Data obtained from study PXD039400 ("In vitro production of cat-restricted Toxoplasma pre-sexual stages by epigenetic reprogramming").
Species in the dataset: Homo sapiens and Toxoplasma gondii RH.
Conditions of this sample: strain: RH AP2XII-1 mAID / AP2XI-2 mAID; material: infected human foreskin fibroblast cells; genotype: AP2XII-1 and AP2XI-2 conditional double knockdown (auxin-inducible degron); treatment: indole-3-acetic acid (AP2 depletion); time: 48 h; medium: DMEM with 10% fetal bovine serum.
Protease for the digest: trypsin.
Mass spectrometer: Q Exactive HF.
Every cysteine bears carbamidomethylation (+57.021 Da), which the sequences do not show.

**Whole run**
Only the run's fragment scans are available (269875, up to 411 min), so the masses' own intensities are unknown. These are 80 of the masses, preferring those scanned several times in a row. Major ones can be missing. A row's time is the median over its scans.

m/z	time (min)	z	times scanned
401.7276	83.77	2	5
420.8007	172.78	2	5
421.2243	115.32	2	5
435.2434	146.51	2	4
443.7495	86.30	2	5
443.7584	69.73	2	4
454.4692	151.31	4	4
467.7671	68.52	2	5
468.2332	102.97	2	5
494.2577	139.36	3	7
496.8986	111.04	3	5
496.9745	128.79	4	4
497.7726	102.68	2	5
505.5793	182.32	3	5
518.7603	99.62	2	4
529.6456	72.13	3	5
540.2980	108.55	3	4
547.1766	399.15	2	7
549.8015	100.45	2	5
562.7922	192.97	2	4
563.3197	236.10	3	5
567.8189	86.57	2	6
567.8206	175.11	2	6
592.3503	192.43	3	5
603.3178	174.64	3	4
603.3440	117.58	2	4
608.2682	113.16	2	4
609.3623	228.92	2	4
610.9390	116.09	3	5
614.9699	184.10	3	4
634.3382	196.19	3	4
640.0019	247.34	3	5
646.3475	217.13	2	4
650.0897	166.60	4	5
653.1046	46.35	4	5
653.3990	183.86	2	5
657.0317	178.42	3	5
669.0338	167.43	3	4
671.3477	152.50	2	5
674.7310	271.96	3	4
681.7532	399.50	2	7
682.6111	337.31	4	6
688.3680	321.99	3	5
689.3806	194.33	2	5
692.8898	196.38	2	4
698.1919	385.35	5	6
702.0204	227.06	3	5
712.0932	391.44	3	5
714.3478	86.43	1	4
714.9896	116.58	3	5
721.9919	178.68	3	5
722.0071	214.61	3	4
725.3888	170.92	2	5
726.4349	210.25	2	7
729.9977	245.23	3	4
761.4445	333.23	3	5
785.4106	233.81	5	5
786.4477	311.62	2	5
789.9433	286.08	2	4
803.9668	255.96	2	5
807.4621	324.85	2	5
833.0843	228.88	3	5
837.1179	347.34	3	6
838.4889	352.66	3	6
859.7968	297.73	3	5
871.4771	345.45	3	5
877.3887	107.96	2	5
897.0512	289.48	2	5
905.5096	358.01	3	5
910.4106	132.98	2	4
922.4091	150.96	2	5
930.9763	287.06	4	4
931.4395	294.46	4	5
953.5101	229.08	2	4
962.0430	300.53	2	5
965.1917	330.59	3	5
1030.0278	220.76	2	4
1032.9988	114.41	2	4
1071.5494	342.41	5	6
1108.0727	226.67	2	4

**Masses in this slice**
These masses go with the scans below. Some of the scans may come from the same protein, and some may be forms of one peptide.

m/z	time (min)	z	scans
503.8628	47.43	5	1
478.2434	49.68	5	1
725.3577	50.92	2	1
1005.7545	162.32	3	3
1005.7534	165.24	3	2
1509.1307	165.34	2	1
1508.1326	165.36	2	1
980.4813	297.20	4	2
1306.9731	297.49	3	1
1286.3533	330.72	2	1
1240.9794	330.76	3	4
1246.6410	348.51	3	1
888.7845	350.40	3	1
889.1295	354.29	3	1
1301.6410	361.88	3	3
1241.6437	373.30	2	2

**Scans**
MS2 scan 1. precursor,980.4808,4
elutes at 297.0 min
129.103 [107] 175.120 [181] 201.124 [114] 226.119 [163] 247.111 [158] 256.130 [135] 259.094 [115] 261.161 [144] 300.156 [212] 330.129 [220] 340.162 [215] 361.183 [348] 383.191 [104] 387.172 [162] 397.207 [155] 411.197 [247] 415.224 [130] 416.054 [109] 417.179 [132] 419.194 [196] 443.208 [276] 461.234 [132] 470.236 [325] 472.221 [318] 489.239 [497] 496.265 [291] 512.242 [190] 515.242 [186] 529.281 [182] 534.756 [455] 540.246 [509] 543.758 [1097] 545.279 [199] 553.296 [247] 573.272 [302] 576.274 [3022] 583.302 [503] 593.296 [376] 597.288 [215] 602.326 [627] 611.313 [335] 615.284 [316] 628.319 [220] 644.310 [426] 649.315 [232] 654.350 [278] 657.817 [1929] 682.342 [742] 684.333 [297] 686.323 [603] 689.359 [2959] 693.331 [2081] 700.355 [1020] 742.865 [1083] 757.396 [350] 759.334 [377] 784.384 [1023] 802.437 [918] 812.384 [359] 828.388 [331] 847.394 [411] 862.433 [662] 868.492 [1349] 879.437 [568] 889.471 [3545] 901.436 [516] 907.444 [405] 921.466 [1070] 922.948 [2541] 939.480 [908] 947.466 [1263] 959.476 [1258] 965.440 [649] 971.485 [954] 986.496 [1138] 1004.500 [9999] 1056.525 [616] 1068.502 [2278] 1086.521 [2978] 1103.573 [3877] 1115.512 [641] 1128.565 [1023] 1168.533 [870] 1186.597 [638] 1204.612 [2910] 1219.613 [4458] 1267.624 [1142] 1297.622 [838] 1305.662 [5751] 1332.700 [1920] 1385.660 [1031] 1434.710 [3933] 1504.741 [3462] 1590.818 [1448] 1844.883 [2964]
Sequence: EEALKEPAAM[Oxidation]VEAVMATVWPQNAETTVDSLLSQGER as its M+2 isotope (near certain)
Peak assignments:
175.12: y1
201.12: int TV
226.12: int PQ
247.11: int M[Oxidation]V
259.09: b2
300.16: int VEA
330.13: b3
340.16: int PQN
361.18: y3
387.17: int PAAM[Oxidation]
411.20: int PQNA
443.21: b4
461.23: b9-H2O++
470.24: b9++
472.22: y4-NH3
489.24: y4
534.76: b10-H2O++
543.76: b10++
553.30: b5-H2O
576.27: y5
593.30: b11++
615.28: int PAAM[Oxidation]VE
649.32: b12-NH3++
657.82: b12++
682.34: b6-H2O
684.33: b13-H2O++
689.36: y6
693.33: b13++
700.36: b6
742.87: b14++
802.44: y7
889.47: y8
921.47: b9-H2O
922.95: y17++
939.48: b9
986.50: y9-H2O
1004.50: y9
1056.53: y19-H2O++
1068.50: b10-H2O
1086.52: b10
1103.57: y10
1168.53: b11-NH3
1186.60: y11-H2O
1204.61: y11
1297.62: b12-NH3
1305.66: y12
1385.66: b13
1434.71: y13
1844.88: y17

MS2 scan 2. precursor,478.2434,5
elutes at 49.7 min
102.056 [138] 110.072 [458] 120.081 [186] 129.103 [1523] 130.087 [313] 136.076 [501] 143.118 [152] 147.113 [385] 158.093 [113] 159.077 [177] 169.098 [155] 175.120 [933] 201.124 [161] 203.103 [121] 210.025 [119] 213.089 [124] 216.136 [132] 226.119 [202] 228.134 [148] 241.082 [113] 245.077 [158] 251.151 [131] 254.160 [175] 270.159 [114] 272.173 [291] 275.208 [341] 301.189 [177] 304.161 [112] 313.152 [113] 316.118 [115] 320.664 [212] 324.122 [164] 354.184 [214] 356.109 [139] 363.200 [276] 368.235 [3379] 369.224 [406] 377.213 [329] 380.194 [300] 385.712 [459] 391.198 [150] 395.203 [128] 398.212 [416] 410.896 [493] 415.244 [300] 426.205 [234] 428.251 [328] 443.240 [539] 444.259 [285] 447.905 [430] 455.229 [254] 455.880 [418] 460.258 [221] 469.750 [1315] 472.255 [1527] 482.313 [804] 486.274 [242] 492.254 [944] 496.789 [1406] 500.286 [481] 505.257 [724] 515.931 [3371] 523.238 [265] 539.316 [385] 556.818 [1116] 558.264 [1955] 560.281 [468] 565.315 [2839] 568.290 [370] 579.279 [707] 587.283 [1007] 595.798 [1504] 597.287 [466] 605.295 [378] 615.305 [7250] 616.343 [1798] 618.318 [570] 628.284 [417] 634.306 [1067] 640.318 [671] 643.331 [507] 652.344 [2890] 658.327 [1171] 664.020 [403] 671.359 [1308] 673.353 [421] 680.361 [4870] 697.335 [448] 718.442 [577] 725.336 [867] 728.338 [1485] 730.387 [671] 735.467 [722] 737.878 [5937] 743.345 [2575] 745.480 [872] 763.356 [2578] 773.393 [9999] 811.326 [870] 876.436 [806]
Sequence: GRGTADGAGVADETHQEPRPPLR (near certain)
Peak assignments:
102.06: imm(E)
110.07: imm(H)
158.09: y1-NH3
159.08: int GT
175.12: y1
228.13: int AGV
245.08: int DE
254.16: int PR
368.24: y6++
377.21: y9+++
410.90: y10+++
415.24: a5
443.24: b5
482.31: y4
492.25: y12+++
496.79: y8++
515.93: y13+++
558.26: b6
565.32: y9++
671.36: y11-H2O++
680.36: y11++
718.44: y6-NH3
725.34: b9-H2O
735.47: y6
737.88: y12++
743.35: b9
773.39: y13++

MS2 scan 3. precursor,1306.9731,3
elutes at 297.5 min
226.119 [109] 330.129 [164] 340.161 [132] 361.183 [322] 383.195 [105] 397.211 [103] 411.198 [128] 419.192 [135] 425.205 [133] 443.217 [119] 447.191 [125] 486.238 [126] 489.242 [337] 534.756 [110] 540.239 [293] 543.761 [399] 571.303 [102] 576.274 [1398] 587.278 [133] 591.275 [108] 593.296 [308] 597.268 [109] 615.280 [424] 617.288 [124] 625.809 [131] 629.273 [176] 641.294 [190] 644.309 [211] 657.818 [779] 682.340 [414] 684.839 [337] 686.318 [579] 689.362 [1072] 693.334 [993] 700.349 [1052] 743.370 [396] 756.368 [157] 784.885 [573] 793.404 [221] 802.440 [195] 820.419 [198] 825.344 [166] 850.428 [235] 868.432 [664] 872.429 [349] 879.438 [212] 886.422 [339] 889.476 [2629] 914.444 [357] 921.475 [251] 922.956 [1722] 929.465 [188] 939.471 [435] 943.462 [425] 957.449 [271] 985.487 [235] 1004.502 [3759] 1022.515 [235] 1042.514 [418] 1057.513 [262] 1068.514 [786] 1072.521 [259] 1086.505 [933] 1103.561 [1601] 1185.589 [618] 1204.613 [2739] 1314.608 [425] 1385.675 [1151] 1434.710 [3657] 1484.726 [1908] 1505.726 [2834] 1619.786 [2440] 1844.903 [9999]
Sequence: EEALKEPAAM[Oxidation]VEAVMATVWPQNAETTVDSLLSQGER as its M+2 isotope (near certain)
Peak assignments:
226.12: int PQ
330.13: b3
340.16: int PQN
361.18: y3
411.20: int PQNA
425.21: b4-H2O
443.22: b4
447.19: int AM[Oxidation]VE
486.24: int PAAM[Oxidation]V
489.24: y4
534.76: b10-H2O++
540.24: int PQNAE
543.76: b10++
571.30: b5
576.27: y5
593.30: b11++
615.28: int PAAM[Oxidation]VE
657.82: b12++
682.34: b6-H2O
689.36: y6
693.33: b13++
700.35: b6
802.44: y7
850.43: b8-H2O
868.43: b8
889.48: y8
914.44: y17-NH3++
921.48: b9-H2O
922.96: y17++
939.47: b9
1004.50: y9
1022.52: b10-CH4SO
1068.51: b10-H2O
1086.51: b10
1103.56: y10
1185.59: b11
1204.61: y11
1314.61: b12
1385.68: b13
1434.71: y13
1484.73: b14
1505.73: y14
1619.79: y15
1844.90: y17

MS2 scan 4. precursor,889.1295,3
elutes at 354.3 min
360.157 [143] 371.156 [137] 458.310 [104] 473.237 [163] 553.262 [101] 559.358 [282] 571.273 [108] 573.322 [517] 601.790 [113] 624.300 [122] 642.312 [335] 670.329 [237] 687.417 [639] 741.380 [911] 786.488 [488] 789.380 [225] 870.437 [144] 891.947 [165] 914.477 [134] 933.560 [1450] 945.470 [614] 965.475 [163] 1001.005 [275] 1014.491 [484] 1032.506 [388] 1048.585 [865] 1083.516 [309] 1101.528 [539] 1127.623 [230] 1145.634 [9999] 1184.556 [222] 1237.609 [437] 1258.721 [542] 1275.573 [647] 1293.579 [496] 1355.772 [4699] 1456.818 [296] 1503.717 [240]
Sequence: VPGTDSLSFVSCGPLPDFVQTLIGR as its M+3 isotope (very likely)
Peak assignments:
360.16: int PDF
371.16: int PGTD
458.31: y4
473.24: int LPDF
559.36: y5
571.27: int PGTDSL
573.32: y10++
687.42: y6
786.49: y7
933.56: y8
1048.59: y9
1127.62: y10-H2O
1145.63: y10
1258.72: y11
1355.77: y12

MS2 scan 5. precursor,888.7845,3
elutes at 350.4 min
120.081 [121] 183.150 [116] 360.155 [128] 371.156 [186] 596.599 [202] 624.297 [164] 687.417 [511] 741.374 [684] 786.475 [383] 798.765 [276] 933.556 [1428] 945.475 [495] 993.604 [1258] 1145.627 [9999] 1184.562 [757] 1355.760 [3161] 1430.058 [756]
Sequence: VPGTDSLSFVSCGPLPDFVQTLIGR as its M+2 isotope (toss-up)
Peak assignments:
120.08: imm(F)
360.16: int PDF
371.16: int PGTD
687.42: y6
786.48: y7
933.56: y8
1145.63: y10
1355.76: y12

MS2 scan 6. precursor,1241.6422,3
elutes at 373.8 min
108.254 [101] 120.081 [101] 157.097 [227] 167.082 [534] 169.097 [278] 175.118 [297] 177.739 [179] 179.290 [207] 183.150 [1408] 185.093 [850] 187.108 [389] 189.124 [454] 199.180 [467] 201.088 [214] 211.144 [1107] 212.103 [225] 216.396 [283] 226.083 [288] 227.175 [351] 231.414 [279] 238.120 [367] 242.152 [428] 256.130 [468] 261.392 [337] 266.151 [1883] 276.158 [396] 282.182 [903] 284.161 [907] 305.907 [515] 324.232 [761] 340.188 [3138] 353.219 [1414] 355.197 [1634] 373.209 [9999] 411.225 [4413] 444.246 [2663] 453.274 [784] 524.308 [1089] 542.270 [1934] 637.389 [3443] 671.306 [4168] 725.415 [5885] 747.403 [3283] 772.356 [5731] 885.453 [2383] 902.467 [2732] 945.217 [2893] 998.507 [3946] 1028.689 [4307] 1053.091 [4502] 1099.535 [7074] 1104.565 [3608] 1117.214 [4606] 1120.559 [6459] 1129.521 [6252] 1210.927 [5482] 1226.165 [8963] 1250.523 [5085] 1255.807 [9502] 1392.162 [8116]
Sequence: LLPLEAMETPEFLQLQNEISSHLSTGQPTAAPSVA as its M+3 isotope (toss-up)
Peak assignments:
120.08: imm(F)
189.12: y2
199.18: a2
227.18: b2
276.16: y3
324.23: b3
355.20: y4-H2O
373.21: y4
444.25: y5
637.39: b6
998.51: b9

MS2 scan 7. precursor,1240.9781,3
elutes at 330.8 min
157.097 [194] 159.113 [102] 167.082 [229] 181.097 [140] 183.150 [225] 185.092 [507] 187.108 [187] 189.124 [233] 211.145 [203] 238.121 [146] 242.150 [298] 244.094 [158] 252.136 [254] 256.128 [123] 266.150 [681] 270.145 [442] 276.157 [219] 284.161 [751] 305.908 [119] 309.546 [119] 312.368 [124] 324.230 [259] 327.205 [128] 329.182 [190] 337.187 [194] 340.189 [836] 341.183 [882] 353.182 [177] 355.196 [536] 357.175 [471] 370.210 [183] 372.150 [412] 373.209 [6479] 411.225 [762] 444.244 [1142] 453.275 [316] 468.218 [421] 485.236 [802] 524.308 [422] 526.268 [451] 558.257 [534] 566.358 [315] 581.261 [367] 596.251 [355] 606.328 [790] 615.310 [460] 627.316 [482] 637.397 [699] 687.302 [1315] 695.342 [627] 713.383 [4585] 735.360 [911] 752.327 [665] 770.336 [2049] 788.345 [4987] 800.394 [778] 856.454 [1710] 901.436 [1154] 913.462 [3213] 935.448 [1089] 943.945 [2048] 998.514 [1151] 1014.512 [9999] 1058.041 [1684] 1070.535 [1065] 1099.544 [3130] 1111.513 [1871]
Sequence: LLPLEAMETPEFLQLQNEISSHLSTGQPTAAPSVA as its M+1 isotope (likely)
Peak assignments:
189.12: y2
238.12: int APS-H2O
252.14: int PTA-H2O
256.13: int APS
266.15: int PSV-H2O
270.15: int PTA
276.16: y3
284.16: int PSV
324.23: b3
340.19: int PLE
341.18: int PTAA
355.20: y4-H2O
357.18: int NEI
370.21: int QLQ
372.15: int QNE
373.21: y4
411.23: int PLEA
444.24: y5
453.28: int LPLE
485.24: int LQNE
566.36: b5
637.40: b6
713.38: y8
998.51: b9

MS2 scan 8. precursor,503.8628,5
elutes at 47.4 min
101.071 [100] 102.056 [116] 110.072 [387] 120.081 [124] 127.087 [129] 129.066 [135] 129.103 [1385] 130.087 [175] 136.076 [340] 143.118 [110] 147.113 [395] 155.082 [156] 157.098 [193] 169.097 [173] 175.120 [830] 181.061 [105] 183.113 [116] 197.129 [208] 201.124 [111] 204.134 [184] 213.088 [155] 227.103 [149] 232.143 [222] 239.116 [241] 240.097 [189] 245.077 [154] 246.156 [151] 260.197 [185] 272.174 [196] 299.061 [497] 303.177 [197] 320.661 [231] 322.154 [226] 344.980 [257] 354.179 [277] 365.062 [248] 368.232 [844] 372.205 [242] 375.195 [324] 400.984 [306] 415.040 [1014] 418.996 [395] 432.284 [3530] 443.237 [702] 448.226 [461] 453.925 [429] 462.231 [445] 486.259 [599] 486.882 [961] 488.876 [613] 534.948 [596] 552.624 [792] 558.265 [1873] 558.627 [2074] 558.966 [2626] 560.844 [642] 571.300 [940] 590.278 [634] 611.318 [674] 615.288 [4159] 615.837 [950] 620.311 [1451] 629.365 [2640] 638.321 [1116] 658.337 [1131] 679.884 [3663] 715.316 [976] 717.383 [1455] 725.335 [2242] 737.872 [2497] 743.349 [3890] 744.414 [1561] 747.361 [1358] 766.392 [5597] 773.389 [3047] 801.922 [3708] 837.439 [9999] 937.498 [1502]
Relative to scan 2, this peptide measures about 128.10 Da heavier. The peaks in common include that scan's b5, b6 and b9. Shifted by that mass, divided by the ion's charge: that scan's y6++ to 432.28 (y7++ here), y8++ to 560.84 (y9++ here), y9++ to 629.37 (y10++ here), y11++ to 744.41 (y12++ here), y12++ to 801.92 (y13++ here).
Sequence: GRGTADGAGVADETHQEPRPPLRK (near certain)
Peak assignments:
101.07: imm(Q)
102.06: imm(E)
110.07: imm(H)
129.07: int GA
129.10: y1-H2O
130.09: y1-NH3
147.11: y1
157.10: int GV
227.10: int EP
239.12: int TH
245.08: int DE
372.21: b4
432.28: y7++
443.24: b5
448.23: b11-H2O++
534.95: y13+++
558.27: b6
558.63: y14+++
558.97: y14+++ isotope
560.84: y9++
615.29: b7
629.37: y10++
679.88: y11++
725.34: b9-H2O
743.35: b9
744.41: y12++
801.92: y13++
837.44: y14++

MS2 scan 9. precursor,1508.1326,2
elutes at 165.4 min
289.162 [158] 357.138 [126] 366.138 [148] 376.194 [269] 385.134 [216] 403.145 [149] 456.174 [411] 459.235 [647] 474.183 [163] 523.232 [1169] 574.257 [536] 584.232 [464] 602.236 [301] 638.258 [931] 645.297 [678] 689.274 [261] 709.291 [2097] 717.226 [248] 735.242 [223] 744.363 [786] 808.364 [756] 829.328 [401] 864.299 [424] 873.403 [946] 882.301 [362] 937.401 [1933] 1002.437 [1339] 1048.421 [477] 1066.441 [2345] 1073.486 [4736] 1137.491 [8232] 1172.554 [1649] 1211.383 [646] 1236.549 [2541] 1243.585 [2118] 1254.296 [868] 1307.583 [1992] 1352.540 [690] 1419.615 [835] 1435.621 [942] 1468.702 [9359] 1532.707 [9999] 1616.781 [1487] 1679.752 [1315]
Sequence: GDTEAQSGTGDDSDFPQAVAEEVADM[Oxidation]SGGR (near certain)
Peak assignments:
289.16: y3
376.19: y4
385.13: b4-H2O
403.15: b4
456.17: b5-H2O
459.24: y5-CH4SO
474.18: b5
523.23: y5
574.26: y6-CH4SO
584.23: b6-H2O
602.24: b6
638.26: y6
645.30: y7-CH4SO
689.27: b7
709.29: y7
744.36: y8-CH4SO
808.36: y8
829.33: b9-H2O
873.40: y9-CH4SO
937.40: y9
1048.42: y10-H2O
1066.44: y10
1073.49: y11-CH4SO
1137.49: y11
1172.55: y12-CH4SO
1236.55: y12
1243.59: y13-CH4SO
1307.58: y13
1435.62: y14
1468.70: y15-CH4SO
1532.71: y15
1679.75: y16

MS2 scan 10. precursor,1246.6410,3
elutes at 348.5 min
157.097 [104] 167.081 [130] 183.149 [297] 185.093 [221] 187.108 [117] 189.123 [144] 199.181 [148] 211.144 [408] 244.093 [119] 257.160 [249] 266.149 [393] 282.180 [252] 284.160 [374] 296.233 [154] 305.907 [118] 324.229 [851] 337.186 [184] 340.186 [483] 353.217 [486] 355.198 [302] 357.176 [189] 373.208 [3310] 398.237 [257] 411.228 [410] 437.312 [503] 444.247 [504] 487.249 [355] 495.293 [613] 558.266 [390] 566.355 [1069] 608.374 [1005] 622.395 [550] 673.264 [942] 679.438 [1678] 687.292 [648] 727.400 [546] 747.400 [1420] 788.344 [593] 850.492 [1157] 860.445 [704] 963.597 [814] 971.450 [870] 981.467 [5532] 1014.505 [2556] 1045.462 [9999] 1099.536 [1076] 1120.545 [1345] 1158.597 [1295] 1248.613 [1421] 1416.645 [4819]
Sequence: LLPLEAM[Oxidation]ETPEFLQLQNEISSHLSTGQPTAAPSVA as its M+2 isotope (toss-up)
Peak assignments:
189.12: y2
199.18: a2
296.23: a3
324.23: b3
355.20: y4-H2O
373.21: y4
437.31: b4
444.25: y5
566.36: b5

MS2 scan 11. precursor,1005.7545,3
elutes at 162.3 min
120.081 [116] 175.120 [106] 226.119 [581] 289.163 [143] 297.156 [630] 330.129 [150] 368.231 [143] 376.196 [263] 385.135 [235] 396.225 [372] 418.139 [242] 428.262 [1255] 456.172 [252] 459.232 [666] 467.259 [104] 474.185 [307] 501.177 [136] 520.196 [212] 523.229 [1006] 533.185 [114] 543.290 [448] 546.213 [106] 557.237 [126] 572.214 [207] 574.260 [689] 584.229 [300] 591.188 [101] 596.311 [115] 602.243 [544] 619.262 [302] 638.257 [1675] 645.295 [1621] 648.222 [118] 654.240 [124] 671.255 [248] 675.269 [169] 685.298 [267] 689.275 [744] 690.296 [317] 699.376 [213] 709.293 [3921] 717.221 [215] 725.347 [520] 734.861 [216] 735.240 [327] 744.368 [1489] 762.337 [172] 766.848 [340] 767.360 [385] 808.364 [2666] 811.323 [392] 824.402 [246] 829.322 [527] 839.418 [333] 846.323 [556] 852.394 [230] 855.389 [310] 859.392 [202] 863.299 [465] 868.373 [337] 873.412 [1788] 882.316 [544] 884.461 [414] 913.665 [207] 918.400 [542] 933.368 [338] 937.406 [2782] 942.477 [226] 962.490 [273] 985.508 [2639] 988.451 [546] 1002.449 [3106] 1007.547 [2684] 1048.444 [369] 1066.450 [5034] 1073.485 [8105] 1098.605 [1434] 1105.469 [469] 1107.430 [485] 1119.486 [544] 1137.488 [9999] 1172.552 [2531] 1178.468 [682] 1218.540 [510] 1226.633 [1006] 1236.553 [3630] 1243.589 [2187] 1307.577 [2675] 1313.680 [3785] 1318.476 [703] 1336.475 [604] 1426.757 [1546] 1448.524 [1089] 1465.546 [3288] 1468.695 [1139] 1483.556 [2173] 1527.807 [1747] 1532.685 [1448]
The same neutral mass as scan 9, at another charge, but 3 min earlier. Shared peaks include scan 9's y7, y8, y9, y10, y11, y12, y13 and y15.
Sequence: GDTEAQSGTGDDSDFPQAVAEEVADM[Oxidation]SGGR (near certain)
Peak assignments:
120.08: imm(F)
175.12: y1
226.12: int PQ
289.16: y3
297.16: int PQA
330.13: int AEE
376.20: y4
385.14: b4-H2O
396.23: int PQAV
456.17: b5-H2O
459.23: y5-CH4SO
467.26: int PQAVA
474.19: b5
523.23: y5
574.26: y6-CH4SO
584.23: b6-H2O
602.24: b6
638.26: y6
645.30: y13-H2O++
689.28: b7
709.29: y7
734.86: y15-CH4SO++
744.37: y8-CH4SO
766.85: y15++
808.36: y8
873.41: y9-CH4SO
937.41: y9
1002.45: y10-CH4SO
1048.44: y10-H2O
1066.45: y10
1073.49: y11-CH4SO
1119.49: y11-H2O
1137.49: y11
1172.55: y12-CH4SO
1218.54: y12-H2O
1236.55: y12
1243.59: y13-CH4SO
1307.58: y13
1318.48: b14-H2O
1336.48: b14
1465.55: b15-H2O
1483.56: b15
1532.69: y15

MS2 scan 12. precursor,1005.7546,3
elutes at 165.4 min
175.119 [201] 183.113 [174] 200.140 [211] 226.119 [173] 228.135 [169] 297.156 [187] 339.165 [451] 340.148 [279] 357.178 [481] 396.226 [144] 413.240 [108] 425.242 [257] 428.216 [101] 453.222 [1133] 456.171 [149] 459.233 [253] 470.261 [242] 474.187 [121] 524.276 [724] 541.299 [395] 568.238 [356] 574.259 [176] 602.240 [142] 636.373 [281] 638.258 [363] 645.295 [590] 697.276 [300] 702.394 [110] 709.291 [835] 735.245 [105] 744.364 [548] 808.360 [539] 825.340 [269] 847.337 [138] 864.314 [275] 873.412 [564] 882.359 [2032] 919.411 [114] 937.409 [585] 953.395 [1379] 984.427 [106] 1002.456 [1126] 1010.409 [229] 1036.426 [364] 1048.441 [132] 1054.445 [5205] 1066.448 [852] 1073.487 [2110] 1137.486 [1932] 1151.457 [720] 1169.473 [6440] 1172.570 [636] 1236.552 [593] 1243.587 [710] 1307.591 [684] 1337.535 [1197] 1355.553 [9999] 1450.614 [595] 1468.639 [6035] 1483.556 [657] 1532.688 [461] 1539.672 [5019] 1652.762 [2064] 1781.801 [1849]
The same precursor as scan 11, but 3 min later. The peaks in common include that scan's y7, y8, y9, y10, y11, y12, y13 and y15.
Sequence: GDTEAQSGTGDDSDFPQAVAEEVADM[Oxidation]SGGR (very likely)
Peak assignments:
175.12: y1
456.17: b5-H2O
459.23: y5-CH4SO
474.19: b5
574.26: y6-CH4SO
602.24: b6
638.26: y6
645.30: y13-H2O++
709.29: y7
744.36: y8-CH4SO
808.36: y8
847.34: b9
873.41: y9-CH4SO
919.41: y9-H2O
937.41: y9
1002.46: y10-CH4SO
1048.44: y10-H2O
1066.45: y10
1073.49: y11-CH4SO
1137.49: y11
1236.55: y12
1243.59: y13-CH4SO
1307.59: y13
1483.56: b15
1532.69: y15

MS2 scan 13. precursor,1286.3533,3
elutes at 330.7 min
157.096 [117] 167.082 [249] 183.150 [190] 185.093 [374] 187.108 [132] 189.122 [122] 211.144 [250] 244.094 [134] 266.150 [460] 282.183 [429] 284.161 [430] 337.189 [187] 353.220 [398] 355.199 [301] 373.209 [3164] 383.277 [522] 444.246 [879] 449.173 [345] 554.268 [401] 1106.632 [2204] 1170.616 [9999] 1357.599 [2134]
Sequence: RLLPLEAM[Oxidation]ETPEFLQLQNEISSSLSTGQPIAAPSVA as its M+3 isotope (toss-up)
Peak assignments:
157.10: int PS-CO
167.08: int PS-H2O
183.15: int LP-CO
185.09: int PS
187.11: int SV
189.12: y2
211.14: int LP
244.09: int NE
266.15: int PSV-H2O
282.18: int PIA
284.16: int PSV
353.22: b6-NH3++
355.20: y4-H2O
373.21: y4
383.28: b3
444.25: y5
449.17: int AM[Oxidation]ET
1170.62: b10

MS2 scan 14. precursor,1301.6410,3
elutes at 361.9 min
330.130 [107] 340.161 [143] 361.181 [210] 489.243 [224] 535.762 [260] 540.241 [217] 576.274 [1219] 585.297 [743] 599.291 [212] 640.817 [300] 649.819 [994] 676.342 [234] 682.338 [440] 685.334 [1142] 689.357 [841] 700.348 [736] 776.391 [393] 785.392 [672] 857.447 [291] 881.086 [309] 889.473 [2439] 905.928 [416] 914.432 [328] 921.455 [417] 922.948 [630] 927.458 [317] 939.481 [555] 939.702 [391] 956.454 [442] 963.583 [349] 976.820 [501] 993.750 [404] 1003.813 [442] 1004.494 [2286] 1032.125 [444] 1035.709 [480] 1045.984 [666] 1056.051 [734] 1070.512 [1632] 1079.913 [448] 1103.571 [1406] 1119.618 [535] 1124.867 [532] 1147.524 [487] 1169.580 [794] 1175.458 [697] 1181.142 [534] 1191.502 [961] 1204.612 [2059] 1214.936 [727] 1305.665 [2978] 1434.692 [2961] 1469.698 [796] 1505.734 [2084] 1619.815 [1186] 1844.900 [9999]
Sequence: EEALKEPAAMVEAVMATVWPQNAETTVDSLLSQGER as its M+2 isotope (near certain)
Peak assignments:
330.13: b3
340.16: int PQN
361.18: y3
489.24: y4
535.76: b10++
540.24: int PQNAE
576.27: y5
585.30: b11++
640.82: b12-H2O++
649.82: b12++
676.34: b13-H2O++
682.34: b6-H2O
685.33: b13++
689.36: y6
700.35: b6
889.47: y8
914.43: y17-NH3++
921.46: b9-H2O
922.95: y17++
927.46: b18-NH3++
939.48: b9
1004.49: y9
1070.51: b10
1103.57: y10
1169.58: b11
1204.61: y11
1214.94: y34+++
1305.67: y12
1434.69: y13
1505.73: y14
1619.82: y15
1844.90: y17

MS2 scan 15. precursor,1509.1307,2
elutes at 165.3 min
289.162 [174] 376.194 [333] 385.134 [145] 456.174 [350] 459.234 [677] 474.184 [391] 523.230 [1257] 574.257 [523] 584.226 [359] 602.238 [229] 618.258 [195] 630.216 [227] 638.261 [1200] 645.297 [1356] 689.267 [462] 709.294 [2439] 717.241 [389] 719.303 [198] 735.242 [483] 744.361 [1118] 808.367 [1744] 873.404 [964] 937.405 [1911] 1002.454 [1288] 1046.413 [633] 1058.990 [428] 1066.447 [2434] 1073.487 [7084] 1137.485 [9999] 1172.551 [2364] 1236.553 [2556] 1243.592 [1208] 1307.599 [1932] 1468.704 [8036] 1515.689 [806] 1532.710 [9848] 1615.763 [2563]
Sequence: GDTEAQSGTGDDSDFPQAVAEEVADM[Oxidation]SGGR as its M+2 isotope (near certain)
Peak assignments:
289.16: y3
376.19: y4
385.13: b4-H2O
456.17: b5-H2O
459.23: y5-CH4SO
474.18: b5
523.23: y5
574.26: y6-CH4SO
584.23: b6-H2O
602.24: b6
638.26: y6
645.30: y7-CH4SO
689.27: b7
709.29: y7
744.36: y8-CH4SO
808.37: y8
873.40: y9-CH4SO
937.41: y9
1002.45: y10-CH4SO
1066.45: y10
1073.49: y11-CH4SO
1137.49: y11
1172.55: y12-CH4SO
1236.55: y12
1243.59: y13-CH4SO
1307.60: y13
1468.70: y15-CH4SO
1515.69: y15-NH3
1532.71: y15
1615.76: y16-CH4SO

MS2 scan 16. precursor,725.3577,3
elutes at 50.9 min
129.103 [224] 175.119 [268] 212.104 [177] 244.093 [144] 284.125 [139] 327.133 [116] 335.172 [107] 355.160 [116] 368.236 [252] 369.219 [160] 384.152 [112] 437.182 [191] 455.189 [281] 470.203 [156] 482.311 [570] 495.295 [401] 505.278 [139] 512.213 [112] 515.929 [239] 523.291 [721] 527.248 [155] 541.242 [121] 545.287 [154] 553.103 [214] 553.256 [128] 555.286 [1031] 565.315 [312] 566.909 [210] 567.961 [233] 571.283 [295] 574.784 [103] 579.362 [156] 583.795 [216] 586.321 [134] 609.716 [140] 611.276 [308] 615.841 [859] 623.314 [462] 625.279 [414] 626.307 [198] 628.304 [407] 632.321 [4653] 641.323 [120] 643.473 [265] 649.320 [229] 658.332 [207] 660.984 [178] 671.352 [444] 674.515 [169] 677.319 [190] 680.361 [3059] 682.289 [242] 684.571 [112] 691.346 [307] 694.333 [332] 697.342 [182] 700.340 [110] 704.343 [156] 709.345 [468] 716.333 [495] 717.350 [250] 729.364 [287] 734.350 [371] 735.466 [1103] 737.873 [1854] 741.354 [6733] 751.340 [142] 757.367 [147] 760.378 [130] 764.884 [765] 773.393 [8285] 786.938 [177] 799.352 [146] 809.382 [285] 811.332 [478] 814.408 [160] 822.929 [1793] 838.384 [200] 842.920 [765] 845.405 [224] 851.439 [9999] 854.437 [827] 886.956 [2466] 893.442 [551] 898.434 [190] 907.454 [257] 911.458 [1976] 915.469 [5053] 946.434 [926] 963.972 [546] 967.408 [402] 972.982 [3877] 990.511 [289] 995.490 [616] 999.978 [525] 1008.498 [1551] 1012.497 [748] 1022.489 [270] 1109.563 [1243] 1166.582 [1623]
Relative to scan 2, the neutral mass is about 213.13 Da lighter. Recurring here: that scan's y1, y4, y6, y6++, y9++, y11++, y12++ and y13++.
Sequence: GTADGAGVADETHQEPRPPLR (near certain)
Peak assignments:
175.12: y1
212.10: b3-H2O
244.09: int ADG
327.13: b4-H2O
355.16: int QEP
368.24: y6++
384.15: b5-H2O
455.19: b6-H2O
482.31: y4
512.21: b7-H2O
565.32: y9++
611.28: b8-H2O
615.84: y10++
671.35: y11-H2O++
680.36: y11++
729.36: y12-NH3++
735.47: y6
737.87: y12++
764.88: y13-NH3++
773.39: y13++
814.41: y14-NH3++
822.93: y14++
842.92: y15-NH3++
851.44: y15++
886.96: y16++
915.47: y17++
963.97: y18-H2O++
972.98: y18++
1008.50: y19++

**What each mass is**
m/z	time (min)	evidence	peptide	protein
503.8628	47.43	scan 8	GRGTADGAGVADETHQEPRPPLRK	a variant or close relative of ROP5
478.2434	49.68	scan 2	GRGTADGAGVADETHQEPRPPLR	a variant or close relative of ROP5
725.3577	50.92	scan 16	GTADGAGVADETHQEPRPPLR	a variant or close relative of ROP5
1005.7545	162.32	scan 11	GDTEAQSGTGDDSDFPQAVAEEVADM[Oxidation]SGGR	a variant or close relative of ROP5
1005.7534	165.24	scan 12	GDTEAQSGTGDDSDFPQAVAEEVADM[Oxidation]SGGR	a variant or close relative of ROP5
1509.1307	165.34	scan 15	GDTEAQSGTGDDSDFPQAVAEEVADM[Oxidation]SGGR as its M+2 isotope	a variant or close relative of ROP5
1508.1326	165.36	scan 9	GDTEAQSGTGDDSDFPQAVAEEVADM[Oxidation]SGGR	a variant or close relative of ROP5
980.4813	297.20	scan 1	EEALKEPAAM[Oxidation]VEAVMATVWPQNAETTVDSLLSQGER as its M+2 isotope	a variant or close relative of ROP5
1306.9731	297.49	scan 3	EEALKEPAAM[Oxidation]VEAVMATVWPQNAETTVDSLLSQGER as its M+2 isotope	a variant or close relative of ROP5
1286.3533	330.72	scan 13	RLLPLEAM[Oxidation]ETPEFLQLQNEISSSLSTGQPIAAPSVA as its M+3 isotope (uncertain)	a variant or close relative of ROP5, if the peptide is right
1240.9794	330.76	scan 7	LLPLEAMETPEFLQLQNEISSHLSTGQPTAAPSVA as its M+1 isotope (uncertain)	a variant or close relative of ROP5, if the peptide is right
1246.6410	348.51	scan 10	LLPLEAM[Oxidation]ETPEFLQLQNEISSHLSTGQPTAAPSVA as its M+2 isotope (uncertain)	a variant or close relative of ROP5, if the peptide is right
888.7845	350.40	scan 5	VPGTDSLSFVSCGPLPDFVQTLIGR as its M+2 isotope (uncertain)	a variant or close relative of ROP5, if the peptide is right
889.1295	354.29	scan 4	VPGTDSLSFVSCGPLPDFVQTLIGR as its M+3 isotope	a variant or close relative of ROP5
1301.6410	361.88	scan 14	EEALKEPAAMVEAVMATVWPQNAETTVDSLLSQGER as its M+2 isotope	a variant or close relative of ROP5
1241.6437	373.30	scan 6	LLPLEAMETPEFLQLQNEISSHLSTGQPTAAPSVA as its M+3 isotope (uncertain)	a variant or close relative of ROP5, if the peptide is right

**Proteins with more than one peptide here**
- Scans 1, 2, 3, 4, 8, 9, 11, 12, 14, 15 and 16: 6 peptides of Polymorphic pseudokinase ROP5 (ROP5, F2YGR7, Toxoplasma gondii) or of its close relatives. Scans 5, 6, 7, 10 and 13 may belong here too.